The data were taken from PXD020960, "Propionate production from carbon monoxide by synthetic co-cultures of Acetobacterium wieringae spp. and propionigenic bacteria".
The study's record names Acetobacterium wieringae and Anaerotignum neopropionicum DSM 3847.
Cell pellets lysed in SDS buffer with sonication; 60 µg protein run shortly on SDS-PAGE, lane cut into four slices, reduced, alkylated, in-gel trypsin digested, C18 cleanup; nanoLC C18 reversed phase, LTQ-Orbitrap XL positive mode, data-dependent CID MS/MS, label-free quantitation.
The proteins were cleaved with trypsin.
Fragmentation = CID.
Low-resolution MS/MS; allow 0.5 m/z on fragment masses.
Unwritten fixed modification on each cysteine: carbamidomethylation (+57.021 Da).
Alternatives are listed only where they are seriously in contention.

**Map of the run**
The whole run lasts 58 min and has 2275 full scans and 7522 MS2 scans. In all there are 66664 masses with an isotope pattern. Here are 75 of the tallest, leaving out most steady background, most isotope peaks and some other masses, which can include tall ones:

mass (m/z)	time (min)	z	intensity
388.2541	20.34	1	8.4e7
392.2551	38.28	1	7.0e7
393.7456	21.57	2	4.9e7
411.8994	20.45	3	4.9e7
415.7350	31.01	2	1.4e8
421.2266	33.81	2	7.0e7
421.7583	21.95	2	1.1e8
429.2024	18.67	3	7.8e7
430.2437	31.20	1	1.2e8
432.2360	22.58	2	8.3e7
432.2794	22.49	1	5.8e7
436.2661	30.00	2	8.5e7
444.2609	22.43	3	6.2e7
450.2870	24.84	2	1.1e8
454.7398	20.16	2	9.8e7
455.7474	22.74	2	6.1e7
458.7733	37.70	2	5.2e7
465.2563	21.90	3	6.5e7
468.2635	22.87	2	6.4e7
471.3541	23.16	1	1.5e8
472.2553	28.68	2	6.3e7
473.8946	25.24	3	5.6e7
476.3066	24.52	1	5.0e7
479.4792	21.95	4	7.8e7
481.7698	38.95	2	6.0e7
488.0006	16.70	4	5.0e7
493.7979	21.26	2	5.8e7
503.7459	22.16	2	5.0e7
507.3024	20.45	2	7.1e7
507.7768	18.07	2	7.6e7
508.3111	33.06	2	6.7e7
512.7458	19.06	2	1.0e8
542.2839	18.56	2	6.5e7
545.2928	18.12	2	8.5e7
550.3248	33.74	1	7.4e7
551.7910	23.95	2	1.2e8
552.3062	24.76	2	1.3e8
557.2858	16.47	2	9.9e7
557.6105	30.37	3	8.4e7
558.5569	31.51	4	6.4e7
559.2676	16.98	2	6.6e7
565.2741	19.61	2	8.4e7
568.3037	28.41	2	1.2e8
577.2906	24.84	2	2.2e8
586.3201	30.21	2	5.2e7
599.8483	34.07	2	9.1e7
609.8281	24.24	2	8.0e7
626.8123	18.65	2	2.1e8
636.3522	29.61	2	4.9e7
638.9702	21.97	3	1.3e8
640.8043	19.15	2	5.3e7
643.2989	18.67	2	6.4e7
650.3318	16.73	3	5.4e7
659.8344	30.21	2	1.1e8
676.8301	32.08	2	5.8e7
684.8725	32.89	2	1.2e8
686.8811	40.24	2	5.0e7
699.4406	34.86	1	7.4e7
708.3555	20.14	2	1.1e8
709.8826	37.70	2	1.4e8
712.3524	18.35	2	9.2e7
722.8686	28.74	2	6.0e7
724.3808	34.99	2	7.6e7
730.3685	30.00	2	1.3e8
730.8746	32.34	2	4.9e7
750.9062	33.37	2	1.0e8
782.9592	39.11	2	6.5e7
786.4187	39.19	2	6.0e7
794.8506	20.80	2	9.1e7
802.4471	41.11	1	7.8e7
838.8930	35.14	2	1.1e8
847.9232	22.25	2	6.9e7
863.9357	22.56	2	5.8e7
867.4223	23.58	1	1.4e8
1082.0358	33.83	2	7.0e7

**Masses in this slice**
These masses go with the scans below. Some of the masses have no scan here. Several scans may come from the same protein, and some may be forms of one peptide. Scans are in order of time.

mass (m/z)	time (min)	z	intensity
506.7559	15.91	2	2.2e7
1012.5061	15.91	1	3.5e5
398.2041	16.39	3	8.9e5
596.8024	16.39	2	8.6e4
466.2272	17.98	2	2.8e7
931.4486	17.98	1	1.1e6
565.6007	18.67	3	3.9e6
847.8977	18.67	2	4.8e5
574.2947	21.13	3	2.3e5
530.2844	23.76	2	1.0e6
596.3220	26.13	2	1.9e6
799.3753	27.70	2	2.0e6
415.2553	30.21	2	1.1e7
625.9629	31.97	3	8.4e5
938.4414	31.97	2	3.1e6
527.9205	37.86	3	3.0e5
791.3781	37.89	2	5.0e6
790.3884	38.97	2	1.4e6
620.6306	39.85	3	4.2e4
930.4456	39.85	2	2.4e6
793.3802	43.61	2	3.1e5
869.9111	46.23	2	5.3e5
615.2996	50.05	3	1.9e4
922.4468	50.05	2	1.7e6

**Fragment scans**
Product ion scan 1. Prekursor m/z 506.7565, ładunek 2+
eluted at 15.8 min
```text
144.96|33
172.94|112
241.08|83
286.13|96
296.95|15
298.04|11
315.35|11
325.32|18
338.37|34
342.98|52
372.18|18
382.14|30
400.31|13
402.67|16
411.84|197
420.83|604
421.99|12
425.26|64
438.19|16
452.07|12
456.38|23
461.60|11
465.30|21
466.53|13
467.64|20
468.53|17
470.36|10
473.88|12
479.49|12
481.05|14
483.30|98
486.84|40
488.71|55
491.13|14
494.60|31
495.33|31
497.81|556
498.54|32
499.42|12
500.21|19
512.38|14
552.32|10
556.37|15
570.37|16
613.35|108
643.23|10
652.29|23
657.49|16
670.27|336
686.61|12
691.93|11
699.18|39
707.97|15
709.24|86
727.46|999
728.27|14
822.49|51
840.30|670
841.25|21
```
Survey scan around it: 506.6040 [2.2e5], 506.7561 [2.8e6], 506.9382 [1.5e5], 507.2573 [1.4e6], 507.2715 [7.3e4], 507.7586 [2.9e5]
Labelled peaks: a2 144.96, b2 172.94, b3 286.13, b4 342.98, b5-H2O 382.14, y8-H2O(2+) 411.84, y8(2+) 420.83, y3 425.26, y9(2+) 456.38, b6-H2O 483.30, precursor-H2O(2+) 497.81, y5 613.35, y6-H2O 652.29, y6 670.27, y7-H2O 709.24, y7 727.46, y7 M+1 728.27, y8-H2O 822.49, y8 840.30, y8 M+1 841.25
Assignment: TALGGTSSYR (very high, 99%)
Source protein: Hydroxyethylthiazole kinase (thiM, A0A136WI48, Anaerotignum neopropionicum)

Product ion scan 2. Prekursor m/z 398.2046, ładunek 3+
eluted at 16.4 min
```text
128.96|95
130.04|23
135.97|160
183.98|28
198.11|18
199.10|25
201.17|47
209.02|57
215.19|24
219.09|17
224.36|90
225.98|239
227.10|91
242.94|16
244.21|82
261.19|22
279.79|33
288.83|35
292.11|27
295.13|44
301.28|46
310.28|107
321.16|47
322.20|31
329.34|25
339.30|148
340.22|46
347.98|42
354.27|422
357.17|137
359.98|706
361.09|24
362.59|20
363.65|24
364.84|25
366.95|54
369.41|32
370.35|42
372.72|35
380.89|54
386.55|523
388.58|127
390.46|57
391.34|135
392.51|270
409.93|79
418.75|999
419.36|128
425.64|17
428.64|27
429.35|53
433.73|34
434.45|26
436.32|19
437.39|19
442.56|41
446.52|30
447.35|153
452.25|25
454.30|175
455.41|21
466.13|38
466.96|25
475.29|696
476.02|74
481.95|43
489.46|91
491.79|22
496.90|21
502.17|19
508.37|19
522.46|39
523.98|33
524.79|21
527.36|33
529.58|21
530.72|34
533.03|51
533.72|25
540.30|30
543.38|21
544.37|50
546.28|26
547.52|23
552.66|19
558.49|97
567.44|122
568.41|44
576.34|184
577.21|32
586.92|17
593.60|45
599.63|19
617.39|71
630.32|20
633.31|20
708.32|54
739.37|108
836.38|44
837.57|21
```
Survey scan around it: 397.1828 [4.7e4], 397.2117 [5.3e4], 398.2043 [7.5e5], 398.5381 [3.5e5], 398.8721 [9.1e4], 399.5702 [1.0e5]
Labelled peaks: y3(2+) 224.36, b2 244.21, y2 310.28, b3-H2O 339.30, b3 357.17, y8(3+) 359.98, precursor-H2O(3+) 392.51, y6(2+) 418.75, y3 447.35, b4 454.30, b4 M+1 455.41, y7(2+) 475.29, y4 576.34, y4 M+1 577.21, b5 617.39, y5 739.37, y6 836.38, y6 M+1 837.57
Assignment: DKIPYEHYK (very high, 99%)
Source protein: DUF3786 domain-containing protein (FXB42_03290, A0A5D0WUV3, Acetobacterium wieringae)

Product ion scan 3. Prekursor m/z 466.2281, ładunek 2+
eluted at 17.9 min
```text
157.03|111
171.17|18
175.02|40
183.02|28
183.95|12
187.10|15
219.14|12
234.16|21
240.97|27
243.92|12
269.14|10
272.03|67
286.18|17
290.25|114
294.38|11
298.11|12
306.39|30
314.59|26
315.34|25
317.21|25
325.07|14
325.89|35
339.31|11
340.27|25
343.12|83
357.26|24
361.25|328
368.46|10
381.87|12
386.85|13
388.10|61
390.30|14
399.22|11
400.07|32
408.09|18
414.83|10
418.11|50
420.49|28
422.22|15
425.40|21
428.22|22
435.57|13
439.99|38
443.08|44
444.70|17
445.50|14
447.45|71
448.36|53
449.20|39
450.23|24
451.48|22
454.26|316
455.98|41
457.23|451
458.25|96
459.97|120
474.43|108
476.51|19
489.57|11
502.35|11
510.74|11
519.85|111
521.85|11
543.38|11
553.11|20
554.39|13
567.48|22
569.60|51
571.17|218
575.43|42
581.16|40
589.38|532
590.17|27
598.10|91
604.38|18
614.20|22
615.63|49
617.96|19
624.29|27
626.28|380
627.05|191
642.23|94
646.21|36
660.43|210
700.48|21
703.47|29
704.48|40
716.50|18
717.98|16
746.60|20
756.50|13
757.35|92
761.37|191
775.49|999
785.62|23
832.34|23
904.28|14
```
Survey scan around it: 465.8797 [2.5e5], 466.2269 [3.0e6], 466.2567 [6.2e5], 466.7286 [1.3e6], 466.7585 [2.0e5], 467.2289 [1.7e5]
Labelled peaks: b2 157.03, y2 290.25, b4 343.12, y3 361.25, precursor-H2O(2+) 457.23, y4 474.43, b6 571.17, y5 589.38, b7-H2O 624.29, b7 642.23, y6 660.43, b8 757.35, y7 775.49
Assignment: GVDADLADR (very high, 99%)
Source protein: Hydroxyethylthiazole kinase (thiM, A0A136WI48, Anaerotignum neopropionicum)

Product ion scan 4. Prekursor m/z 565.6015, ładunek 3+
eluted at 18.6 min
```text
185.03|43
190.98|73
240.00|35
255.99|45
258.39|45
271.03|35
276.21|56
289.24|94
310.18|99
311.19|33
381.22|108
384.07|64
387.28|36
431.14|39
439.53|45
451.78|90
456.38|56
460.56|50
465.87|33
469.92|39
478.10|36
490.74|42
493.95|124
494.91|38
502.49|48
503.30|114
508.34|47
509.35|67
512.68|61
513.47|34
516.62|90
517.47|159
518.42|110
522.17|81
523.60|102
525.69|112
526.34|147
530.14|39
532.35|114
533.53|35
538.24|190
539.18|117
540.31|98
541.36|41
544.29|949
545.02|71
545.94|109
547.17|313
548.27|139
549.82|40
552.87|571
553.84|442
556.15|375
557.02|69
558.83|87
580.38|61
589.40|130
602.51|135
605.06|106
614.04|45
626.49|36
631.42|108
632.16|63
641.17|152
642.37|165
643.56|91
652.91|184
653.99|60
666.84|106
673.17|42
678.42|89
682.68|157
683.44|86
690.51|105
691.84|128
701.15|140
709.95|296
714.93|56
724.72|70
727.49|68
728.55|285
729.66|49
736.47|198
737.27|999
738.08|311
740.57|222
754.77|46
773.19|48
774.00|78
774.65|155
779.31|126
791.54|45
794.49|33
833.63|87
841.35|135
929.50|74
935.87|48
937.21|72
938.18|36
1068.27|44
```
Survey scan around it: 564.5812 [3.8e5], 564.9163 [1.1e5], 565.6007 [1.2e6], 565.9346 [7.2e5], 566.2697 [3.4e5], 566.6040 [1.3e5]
Labelled peaks: y2 276.21, b6(2+) 381.22, y3-H2O 387.28, b8(2+) 503.30, y9(2+) 545.94, y5 or b10(2+) 589.40, y10(2+) 602.51, b5 605.06, y11(2+) 652.91, y6 690.51, y12(2+) 709.95, y13(2+) or b13(2+) 774.65
Assignment: M(ox)ENTLRDETAIEEK (very high, 99%)
Source protein: DUF3786 domain-containing protein (FXB42_03290, A0A5D0WUV3, Acetobacterium wieringae)

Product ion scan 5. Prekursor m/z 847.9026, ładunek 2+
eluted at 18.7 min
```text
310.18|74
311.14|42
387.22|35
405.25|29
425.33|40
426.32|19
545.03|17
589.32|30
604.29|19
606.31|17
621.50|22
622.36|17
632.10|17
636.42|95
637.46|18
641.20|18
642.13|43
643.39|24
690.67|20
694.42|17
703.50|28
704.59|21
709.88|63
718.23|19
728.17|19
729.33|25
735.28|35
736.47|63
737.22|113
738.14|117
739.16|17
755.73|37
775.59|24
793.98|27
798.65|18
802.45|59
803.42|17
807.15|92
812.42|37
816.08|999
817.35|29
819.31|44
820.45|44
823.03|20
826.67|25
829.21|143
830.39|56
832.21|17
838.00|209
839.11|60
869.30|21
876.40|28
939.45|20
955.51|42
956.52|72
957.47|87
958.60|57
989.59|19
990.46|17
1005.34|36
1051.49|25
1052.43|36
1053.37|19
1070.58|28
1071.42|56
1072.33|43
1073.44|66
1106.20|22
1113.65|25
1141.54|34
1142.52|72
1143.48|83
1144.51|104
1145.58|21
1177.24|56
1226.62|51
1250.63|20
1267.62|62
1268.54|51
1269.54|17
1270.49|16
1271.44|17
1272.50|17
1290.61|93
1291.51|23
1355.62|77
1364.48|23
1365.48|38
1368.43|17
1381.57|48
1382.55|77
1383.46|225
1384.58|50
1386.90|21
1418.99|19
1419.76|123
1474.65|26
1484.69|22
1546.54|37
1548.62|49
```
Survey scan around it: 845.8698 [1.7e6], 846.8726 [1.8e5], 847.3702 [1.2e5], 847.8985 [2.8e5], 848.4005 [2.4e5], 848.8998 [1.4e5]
Labelled peaks: y3-H2O 387.22, y3 405.25, y5 589.32, y7-NH3 802.45, y7-NH3 M+1 803.42, y7 819.31, b7 876.40, b8 1005.34, y9-NH3 1073.44, b11 1290.61, b11 M+1 1291.51, b12 1419.76, b13 1548.62
Assignment: M(ox)ENTLRDETAIEEK (high, 90%)
Source protein: DUF3786 domain-containing protein (FXB42_03290, A0A5D0WUV3, Acetobacterium wieringae)

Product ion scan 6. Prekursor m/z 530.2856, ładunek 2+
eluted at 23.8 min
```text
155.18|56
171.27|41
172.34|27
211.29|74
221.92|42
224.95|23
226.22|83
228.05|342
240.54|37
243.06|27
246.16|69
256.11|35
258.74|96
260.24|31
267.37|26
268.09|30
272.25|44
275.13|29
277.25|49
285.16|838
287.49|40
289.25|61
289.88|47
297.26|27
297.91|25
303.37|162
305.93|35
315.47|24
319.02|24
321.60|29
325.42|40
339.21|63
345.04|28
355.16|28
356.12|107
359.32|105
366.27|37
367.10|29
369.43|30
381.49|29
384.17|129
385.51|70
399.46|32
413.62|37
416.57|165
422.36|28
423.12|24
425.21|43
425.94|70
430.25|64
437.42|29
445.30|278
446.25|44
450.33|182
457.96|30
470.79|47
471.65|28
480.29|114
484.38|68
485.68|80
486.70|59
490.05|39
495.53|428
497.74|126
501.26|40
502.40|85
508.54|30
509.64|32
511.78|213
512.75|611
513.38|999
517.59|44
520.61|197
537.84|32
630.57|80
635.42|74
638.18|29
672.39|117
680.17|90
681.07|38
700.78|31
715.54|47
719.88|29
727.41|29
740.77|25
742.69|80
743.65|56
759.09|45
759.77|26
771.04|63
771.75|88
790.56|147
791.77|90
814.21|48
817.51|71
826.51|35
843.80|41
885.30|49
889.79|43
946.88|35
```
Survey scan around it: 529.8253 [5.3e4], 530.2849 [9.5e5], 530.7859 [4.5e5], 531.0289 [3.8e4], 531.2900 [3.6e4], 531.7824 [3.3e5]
Labelled peaks: b2 171.27, y2 289.25, y7(2+) 445.30, y5 630.57, b6 672.39, b7 771.75, y6 790.56
Assignment: AVVCELVNR (moderate, 75%)
Source protein: Cobalamin-binding protein (FXB42_14680, A0A5D0WI39, Acetobacterium wieringae), if the peptide is right

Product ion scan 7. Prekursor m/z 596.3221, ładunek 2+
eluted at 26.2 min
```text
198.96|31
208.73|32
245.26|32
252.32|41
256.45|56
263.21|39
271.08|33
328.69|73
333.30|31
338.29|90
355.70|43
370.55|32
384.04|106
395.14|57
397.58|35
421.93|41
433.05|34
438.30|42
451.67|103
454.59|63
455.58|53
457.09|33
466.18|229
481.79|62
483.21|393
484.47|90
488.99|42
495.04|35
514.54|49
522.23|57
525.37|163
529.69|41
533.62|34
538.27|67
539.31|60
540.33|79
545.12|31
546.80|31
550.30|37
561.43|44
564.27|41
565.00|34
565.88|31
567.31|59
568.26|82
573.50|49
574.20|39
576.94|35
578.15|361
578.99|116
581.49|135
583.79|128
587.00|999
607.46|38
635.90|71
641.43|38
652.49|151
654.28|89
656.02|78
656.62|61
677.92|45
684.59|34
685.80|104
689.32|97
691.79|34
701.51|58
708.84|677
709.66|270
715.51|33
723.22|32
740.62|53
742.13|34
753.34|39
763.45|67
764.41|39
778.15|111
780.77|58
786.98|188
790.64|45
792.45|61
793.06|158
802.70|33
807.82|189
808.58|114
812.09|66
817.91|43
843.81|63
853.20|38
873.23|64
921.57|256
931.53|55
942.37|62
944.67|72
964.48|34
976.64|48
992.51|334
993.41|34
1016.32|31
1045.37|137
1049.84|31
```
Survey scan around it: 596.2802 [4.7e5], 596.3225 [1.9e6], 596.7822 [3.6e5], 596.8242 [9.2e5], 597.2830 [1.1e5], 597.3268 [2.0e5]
Labelled peaks: b3 271.08, b4 384.04, y4 or b5-NH3 466.18, b5 483.21, y10(2+) 525.37, b6 540.33, y5 581.49, precursor-H2O(2+) 587.00, y6 652.49, y9 921.57, b10 944.67, b11 1045.37
Assignment: AAQIVGADFATK (very high, 99%)
Source protein: Cobalamin-binding protein (FXB42_14680, A0A5D0WI39, Acetobacterium wieringae)

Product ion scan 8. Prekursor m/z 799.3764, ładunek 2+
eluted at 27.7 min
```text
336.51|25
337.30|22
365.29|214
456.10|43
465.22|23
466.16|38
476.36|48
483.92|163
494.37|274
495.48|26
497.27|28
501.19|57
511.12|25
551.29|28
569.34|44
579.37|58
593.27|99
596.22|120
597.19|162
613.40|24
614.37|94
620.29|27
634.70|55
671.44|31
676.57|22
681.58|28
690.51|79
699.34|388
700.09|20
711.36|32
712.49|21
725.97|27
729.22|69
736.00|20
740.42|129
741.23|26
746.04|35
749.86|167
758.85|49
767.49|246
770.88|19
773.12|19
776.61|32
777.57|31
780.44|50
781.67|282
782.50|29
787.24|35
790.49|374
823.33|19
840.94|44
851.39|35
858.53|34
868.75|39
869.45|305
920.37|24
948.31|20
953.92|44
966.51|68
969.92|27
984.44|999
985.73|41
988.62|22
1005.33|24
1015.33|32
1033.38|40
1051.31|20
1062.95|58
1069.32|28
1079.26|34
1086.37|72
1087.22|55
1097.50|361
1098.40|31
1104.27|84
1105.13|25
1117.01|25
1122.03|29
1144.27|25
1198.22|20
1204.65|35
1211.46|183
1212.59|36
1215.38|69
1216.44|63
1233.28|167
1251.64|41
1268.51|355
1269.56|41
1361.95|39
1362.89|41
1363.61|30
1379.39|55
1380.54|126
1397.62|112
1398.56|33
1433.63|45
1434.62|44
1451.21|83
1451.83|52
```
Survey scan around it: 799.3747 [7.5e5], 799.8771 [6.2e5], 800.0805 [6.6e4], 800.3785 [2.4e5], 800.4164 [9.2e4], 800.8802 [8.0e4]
Labelled peaks: y3 365.29, y8-H2O(2+) or b5-NH3 483.92, y4 494.37, y4 M+1 495.48, b5 501.19, y5 593.27, b6-H2O 596.22, b6-NH3 597.19, b6 614.37, y12(2+) 699.34, b7-H2O 711.36, b7 729.22, y6 740.42, y6 M+1 741.23, y13(2+) 749.86, precursor-H2O(2+) 790.49, y7-H2O 851.39, b8 858.53, y7 869.45, y8 984.44, b9 1005.33, b10-H2O 1086.37, b10-H2O M+1 1087.22, y9 1097.50, y9 M+1 1098.40, b10 1104.27, b10 M+1 1105.13, y10 1211.46, y10 M+1 1212.59, b11 1233.28, y11 1268.51, y11 M+1 1269.56, b12-NH3 1363.61, b12 1380.54, y12 1397.62, y12 M+1 1398.56, b13-H2O 1433.63
Assignment: VTEGNLDEM(ox)VEFAK (very high, 99%)
Source protein: Hydroxyethylthiazole kinase (thiM, A0A136WI48, Anaerotignum neopropionicum)

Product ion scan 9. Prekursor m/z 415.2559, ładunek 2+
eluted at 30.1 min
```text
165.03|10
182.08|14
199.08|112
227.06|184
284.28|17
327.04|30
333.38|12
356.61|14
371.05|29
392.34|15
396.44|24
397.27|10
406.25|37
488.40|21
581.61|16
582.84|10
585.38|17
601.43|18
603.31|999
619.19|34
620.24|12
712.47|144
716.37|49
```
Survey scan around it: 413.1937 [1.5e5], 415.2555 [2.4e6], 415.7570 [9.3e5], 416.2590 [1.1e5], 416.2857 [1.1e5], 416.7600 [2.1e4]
Labelled peaks: a2 199.08, b2 227.06, precursor-H2O(2+) 406.25, y4 488.40, y5 603.31, b6 712.47, y6 716.37
Assignment: LIDKLEV (very low, 30%); or LIDKIEV (very low, 30%); or ILDKIEV (very low, 30%)
I/L variants: identical fragment masses.
Source protein: Radical SAM protein (LNN31_12275, A0ABY6HAQ3, Acetobacterium wieringae)

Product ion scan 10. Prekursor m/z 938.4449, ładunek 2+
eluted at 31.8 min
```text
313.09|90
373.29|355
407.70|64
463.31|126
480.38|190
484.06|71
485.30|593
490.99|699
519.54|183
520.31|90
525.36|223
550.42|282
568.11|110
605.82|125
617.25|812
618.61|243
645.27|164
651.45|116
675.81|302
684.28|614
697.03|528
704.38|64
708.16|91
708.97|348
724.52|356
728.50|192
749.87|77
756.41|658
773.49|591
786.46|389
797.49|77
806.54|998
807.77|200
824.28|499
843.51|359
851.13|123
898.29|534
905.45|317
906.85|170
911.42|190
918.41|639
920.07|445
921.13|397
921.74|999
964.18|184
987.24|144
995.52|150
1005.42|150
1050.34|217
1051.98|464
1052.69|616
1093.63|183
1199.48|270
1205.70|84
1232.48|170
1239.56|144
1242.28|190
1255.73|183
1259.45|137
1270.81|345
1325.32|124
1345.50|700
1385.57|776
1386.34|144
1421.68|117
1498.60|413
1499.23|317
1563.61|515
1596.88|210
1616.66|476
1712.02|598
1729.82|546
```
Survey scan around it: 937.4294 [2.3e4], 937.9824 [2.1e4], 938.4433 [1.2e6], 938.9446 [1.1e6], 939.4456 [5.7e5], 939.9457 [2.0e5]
Labelled peaks: y3 373.29, a4 463.31, y4-H2O 484.06, b4 490.99, y5 617.25, y6 704.38, y13(2+) 749.87, y14-H2O(2+) 797.49, y14(2+) 806.54, b7 824.28, y7 851.13, b8 911.42, y9 1052.69, y10 1199.48, b11 1259.45, y11 1270.81, y12 1385.57, y13 1498.60, b14 1616.66, b15 1729.82
Assignment: TYIIDAM(ox)SNM(ox)SDEILK (very high, 99%)
Source protein: Hydroxyethylthiazole kinase (thiM, A0A136WI48, Anaerotignum neopropionicum)

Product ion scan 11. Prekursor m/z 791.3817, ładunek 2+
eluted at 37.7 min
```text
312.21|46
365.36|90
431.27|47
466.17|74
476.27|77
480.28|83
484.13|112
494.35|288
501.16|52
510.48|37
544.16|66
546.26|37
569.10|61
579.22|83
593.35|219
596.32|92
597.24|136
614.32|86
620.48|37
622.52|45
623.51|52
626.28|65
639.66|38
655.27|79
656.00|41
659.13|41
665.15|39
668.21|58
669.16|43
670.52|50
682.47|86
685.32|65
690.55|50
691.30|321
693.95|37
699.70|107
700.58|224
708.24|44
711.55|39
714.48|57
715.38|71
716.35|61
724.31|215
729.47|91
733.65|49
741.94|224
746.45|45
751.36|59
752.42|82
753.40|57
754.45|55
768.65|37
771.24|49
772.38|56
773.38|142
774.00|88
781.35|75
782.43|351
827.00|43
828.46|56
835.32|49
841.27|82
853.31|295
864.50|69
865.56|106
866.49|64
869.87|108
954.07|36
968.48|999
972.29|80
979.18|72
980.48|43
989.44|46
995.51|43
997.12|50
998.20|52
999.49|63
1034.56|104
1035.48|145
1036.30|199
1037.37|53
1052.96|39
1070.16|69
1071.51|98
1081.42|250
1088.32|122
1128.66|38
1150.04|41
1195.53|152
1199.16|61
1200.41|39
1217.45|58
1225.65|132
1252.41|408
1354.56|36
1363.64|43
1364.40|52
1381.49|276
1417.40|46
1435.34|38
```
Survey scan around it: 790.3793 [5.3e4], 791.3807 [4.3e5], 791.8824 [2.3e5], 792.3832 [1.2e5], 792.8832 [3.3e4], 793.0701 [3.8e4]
Against scan 8, this peptide measures about 15.99 Da lighter. Shared peaks include scan 8's b5, b6, b7, y3, y4 and y5. Shifted by that mass: that scan's b9 to 989.44, b10 to 1088.32, b11 to 1217.45, y6 to 724.31, y7 to 853.31.
Labelled peaks: b3-H2O 312.21, y3 365.36, b5-NH3 484.13, y4 494.35, b5 501.16, y5 593.35, b6-H2O 596.32, b6-NH3 597.24, b6 614.32, y12-H2O(2+) 682.47, y12(2+) 691.30, y6 724.31, b7 729.47, y13(2+) 741.94, precursor-H2O(2+) 782.43, y7-H2O 835.32, b8-NH3 841.27, y7 853.31, y8 968.48, b9-NH3 972.29, b9 989.44, b10-NH3 1071.51, y9 1081.42, b10 1088.32, y10 1195.53, b11 1217.45, y11 1252.41, y12-H2O 1363.64, y12 1381.49
Assignment: VTEGNLDEMVEFAK (very high, 99%)
Source protein: Hydroxyethylthiazole kinase (thiM, A0A136WI48, Anaerotignum neopropionicum)

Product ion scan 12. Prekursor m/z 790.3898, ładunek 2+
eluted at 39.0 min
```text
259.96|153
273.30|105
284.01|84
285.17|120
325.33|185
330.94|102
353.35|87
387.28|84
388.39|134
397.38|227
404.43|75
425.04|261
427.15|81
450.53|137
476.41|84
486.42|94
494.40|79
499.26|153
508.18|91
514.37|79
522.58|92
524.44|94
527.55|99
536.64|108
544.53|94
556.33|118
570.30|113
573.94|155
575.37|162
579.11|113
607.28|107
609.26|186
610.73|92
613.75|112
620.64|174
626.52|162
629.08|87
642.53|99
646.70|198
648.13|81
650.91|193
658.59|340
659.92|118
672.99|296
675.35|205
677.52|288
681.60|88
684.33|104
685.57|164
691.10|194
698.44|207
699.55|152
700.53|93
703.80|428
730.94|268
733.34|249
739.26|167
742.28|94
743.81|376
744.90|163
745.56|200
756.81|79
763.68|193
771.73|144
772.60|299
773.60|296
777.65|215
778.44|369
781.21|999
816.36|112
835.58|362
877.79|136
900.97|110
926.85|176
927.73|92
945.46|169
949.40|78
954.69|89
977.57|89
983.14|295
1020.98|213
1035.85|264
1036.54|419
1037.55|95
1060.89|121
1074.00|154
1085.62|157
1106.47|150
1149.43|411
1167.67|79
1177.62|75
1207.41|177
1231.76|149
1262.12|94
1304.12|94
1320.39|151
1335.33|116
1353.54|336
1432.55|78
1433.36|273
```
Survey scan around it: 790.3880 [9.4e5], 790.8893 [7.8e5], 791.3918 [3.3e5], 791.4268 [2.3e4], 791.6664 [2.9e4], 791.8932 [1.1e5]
Labelled peaks: y12(2+) 677.52, b7 745.56, precursor-H2O(2+) 781.21, y7 835.58, b9-H2O 945.46, y8 949.40, y9 1036.54, y9 M+1 1037.55, y10 1167.67, b11 1207.41, y12 1353.54
Assignment: IIDAMSNMSDEILK (very high, 99%)
Source protein: Hydroxyethylthiazole kinase (thiM, A0A136WI48, Anaerotignum neopropionicum)

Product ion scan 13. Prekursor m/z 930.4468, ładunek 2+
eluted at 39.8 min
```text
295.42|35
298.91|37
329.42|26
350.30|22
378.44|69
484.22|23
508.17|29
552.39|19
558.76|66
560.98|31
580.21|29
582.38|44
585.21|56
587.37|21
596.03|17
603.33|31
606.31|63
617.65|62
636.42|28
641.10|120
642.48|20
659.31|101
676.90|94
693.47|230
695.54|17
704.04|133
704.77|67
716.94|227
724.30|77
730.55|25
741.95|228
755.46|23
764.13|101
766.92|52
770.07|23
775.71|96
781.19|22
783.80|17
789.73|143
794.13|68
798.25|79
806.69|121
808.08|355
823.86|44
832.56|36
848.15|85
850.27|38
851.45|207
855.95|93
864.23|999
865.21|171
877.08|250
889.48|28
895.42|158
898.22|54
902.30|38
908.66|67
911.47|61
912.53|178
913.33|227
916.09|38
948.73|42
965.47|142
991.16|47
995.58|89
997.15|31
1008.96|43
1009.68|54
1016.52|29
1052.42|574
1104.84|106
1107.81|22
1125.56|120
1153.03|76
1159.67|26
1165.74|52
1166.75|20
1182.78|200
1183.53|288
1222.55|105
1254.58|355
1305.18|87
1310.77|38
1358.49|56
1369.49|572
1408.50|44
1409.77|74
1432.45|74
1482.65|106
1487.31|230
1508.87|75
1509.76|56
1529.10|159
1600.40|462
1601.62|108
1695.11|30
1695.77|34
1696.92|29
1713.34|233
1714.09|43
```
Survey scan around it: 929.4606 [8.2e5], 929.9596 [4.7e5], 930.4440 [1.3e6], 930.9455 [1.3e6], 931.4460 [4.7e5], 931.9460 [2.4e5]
Relative to scan 10, the neutral mass is about 16.00 Da lighter. Shared peaks include scan 10's y6, y7 and y9. Moved by the same mass: that scan's b7 to 808.08, b8 to 895.42, b14 to 1600.40, y10 to 1183.53, y11 to 1254.58.
Labelled peaks: y4-H2O 484.22, b5 606.31, b6-H2O 659.31, y6 704.04, y13(2+) 741.95, b7 808.08, y7 851.45, b8 895.42, y8 965.47, y9 1052.42, y10 1183.53, y11 1254.58, b12 1358.49, y12 1369.49, y13 1482.65, b13 1487.31, b14 1600.40, b15-H2O 1695.77, b15-H2O M+1 1696.92
Assignment: TYIIDAMSNM(ox)SDEILK (very high, 99%)
Source protein: Hydroxyethylthiazole kinase (thiM, A0A136WI48, Anaerotignum neopropionicum)

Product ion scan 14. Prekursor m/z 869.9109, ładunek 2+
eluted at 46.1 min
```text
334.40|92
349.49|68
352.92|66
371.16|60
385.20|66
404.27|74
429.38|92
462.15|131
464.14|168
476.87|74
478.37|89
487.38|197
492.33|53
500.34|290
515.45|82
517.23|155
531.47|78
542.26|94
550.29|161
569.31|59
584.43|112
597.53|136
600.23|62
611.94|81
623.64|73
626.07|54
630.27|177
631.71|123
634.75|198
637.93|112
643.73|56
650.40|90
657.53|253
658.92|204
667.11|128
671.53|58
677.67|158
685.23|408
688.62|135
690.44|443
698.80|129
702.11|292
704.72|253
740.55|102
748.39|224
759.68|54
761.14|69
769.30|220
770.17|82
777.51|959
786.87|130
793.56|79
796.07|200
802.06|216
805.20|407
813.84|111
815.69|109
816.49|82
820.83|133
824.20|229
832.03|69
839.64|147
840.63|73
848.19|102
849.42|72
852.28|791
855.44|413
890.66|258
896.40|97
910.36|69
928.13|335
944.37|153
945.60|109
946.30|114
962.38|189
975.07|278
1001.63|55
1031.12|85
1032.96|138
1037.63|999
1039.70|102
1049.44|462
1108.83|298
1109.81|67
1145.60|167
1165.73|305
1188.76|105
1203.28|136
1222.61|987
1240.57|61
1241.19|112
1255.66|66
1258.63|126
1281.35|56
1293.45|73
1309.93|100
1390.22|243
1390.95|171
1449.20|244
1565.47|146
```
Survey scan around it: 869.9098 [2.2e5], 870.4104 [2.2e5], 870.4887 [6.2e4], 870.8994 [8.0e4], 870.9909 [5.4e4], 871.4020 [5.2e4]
Labelled peaks: y4 464.14, b5-NH3 500.34, b5 517.23, y11(2+) 611.94, b7-NH3 685.23, y6 690.44, b7 702.11, y13(2+) 704.72, y7 777.51, y8 890.66, b9-H2O 944.37, b9 962.38, y9 1037.63, b10 1049.44, y10 1108.83, y10 M+1 1109.81, b11-NH3 1145.60, y11 1222.61, b12-NH3 1258.63
Assignment: SDENANAFISLLDDSK (very high, 99%)
Source protein: Tryptophan--tRNA ligase (trpS, A0A1F2PG77, Acetobacterium wieringae)

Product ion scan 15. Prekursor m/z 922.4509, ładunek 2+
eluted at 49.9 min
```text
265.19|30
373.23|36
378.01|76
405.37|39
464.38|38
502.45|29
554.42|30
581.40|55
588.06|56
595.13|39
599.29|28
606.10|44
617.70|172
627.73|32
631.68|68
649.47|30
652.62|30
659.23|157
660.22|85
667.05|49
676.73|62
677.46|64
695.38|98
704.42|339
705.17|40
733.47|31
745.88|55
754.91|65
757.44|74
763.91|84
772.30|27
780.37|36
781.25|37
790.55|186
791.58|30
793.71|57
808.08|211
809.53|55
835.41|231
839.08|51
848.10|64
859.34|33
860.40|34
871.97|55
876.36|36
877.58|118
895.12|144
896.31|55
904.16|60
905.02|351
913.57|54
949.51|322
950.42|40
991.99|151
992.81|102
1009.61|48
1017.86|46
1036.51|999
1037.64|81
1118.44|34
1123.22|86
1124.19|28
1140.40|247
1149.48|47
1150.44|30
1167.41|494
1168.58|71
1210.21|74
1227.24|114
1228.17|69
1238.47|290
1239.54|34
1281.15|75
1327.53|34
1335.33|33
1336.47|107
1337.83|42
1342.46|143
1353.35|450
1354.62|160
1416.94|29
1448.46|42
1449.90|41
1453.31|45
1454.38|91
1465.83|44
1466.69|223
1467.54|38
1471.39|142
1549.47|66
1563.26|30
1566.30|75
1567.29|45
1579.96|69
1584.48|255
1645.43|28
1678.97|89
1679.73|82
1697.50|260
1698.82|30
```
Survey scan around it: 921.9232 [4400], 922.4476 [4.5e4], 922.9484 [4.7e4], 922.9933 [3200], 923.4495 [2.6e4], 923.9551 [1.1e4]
Compared with scan 13, this peptide measures about 15.99 Da lighter. Shared peaks include scan 13's b5, b7, b8 and y6. Moved by the same mass: scan 13's b12 to 1342.46, b13 to 1471.39, b14 to 1584.48, y7 to 835.41, y8 to 949.51.
Labelled peaks: b2 265.19, y3 373.23, b3 378.01, b5-H2O 588.06, y5-H2O 599.29, b5 606.10, b6-H2O 659.23, b6-H2O M+1 660.22, y6 704.42, a7 780.37, y14(2+) 790.55, b7 808.08, y7 835.41, y15(2+) 871.97, b8 895.12, b8 M+1 896.31, y8 949.51, y8 M+1 950.42, y9 1036.51, y9 M+1 1037.64, b10-NH3 1123.22, b10-NH3 M+1 1124.19, b10 1140.40, y10-H2O 1149.48, y10 1167.41, y10 M+1 1168.58, b11 1227.24, b11 M+1 1228.17, y11 1238.47, y11 M+1 1239.54, y12-NH3 1336.47, b12 1342.46, y12 1353.35, b13-NH3 1454.38, y13 1466.69, y13 M+1 1467.54, b13 1471.39, b14 1584.48, b15 1697.50
Assignment: TYIIDAMSNMSDEILK (very high, 99%)
Source protein: Hydroxyethylthiazole kinase (thiM, A0A136WI48, Anaerotignum neopropionicum)

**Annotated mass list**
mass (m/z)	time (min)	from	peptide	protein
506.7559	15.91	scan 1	TALGGTSSYR	thiM
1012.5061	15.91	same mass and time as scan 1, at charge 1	TALGGTSSYR	thiM
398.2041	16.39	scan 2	DKIPYEHYK	DUF3786 domain-containing protein (A0A5D0WUV3)
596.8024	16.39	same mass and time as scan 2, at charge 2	DKIPYEHYK	DUF3786 domain-containing protein (A0A5D0WUV3)
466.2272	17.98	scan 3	GVDADLADR	thiM
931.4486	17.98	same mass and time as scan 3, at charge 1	GVDADLADR	thiM
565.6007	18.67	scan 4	M(ox)ENTLRDETAIEEK	DUF3786 domain-containing protein (A0A5D0WUV3)
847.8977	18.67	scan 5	M(ox)ENTLRDETAIEEK	DUF3786 domain-containing protein (A0A5D0WUV3)
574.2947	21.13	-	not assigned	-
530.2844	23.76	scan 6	AVVCELVNR (uncertain)	Cobalamin-binding protein (A0A5D0WI39), if the peptide is right
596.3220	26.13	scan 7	AAQIVGADFATK	Cobalamin-binding protein (A0A5D0WI39)
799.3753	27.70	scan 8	VTEGNLDEM(ox)VEFAK	thiM
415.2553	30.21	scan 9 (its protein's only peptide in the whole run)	LIDKLEV (I or L uncertain)	Radical SAM protein (A0ABY6HAQ3) (rests on one peptide)
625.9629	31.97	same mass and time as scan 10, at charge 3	TYIIDAM(ox)SNM(ox)SDEILK	thiM
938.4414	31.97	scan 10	TYIIDAM(ox)SNM(ox)SDEILK	thiM
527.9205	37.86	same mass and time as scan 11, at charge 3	VTEGNLDEMVEFAK	thiM
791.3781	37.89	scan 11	VTEGNLDEMVEFAK	thiM
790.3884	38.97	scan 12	IIDAMSNMSDEILK	thiM
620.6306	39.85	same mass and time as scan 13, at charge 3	TYIIDAMSNM(ox)SDEILK	thiM
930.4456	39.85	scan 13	TYIIDAMSNM(ox)SDEILK	thiM
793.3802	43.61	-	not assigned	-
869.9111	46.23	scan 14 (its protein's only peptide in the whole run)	SDENANAFISLLDDSK	trpS (rests on one peptide)
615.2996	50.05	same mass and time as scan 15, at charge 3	TYIIDAMSNMSDEILK	thiM
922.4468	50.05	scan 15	TYIIDAMSNMSDEILK	thiM

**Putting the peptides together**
- Scans 1, 3, 8, 10, 11, 12, 13 and 15: 5 peptides of Hydroxyethylthiazole kinase (thiM, A0A136WI48, Anaerotignum neopropionicum). These scans cover residues 135-157 and 242-267 of its 275 residues.
- Scans 2, 4 and 5: 2 peptides of DUF3786 domain-containing protein (FXB42_03290, A0A5D0WUV3, Acetobacterium wieringae). These scans cover residues 1-14 and 17-25 of its 215 residues.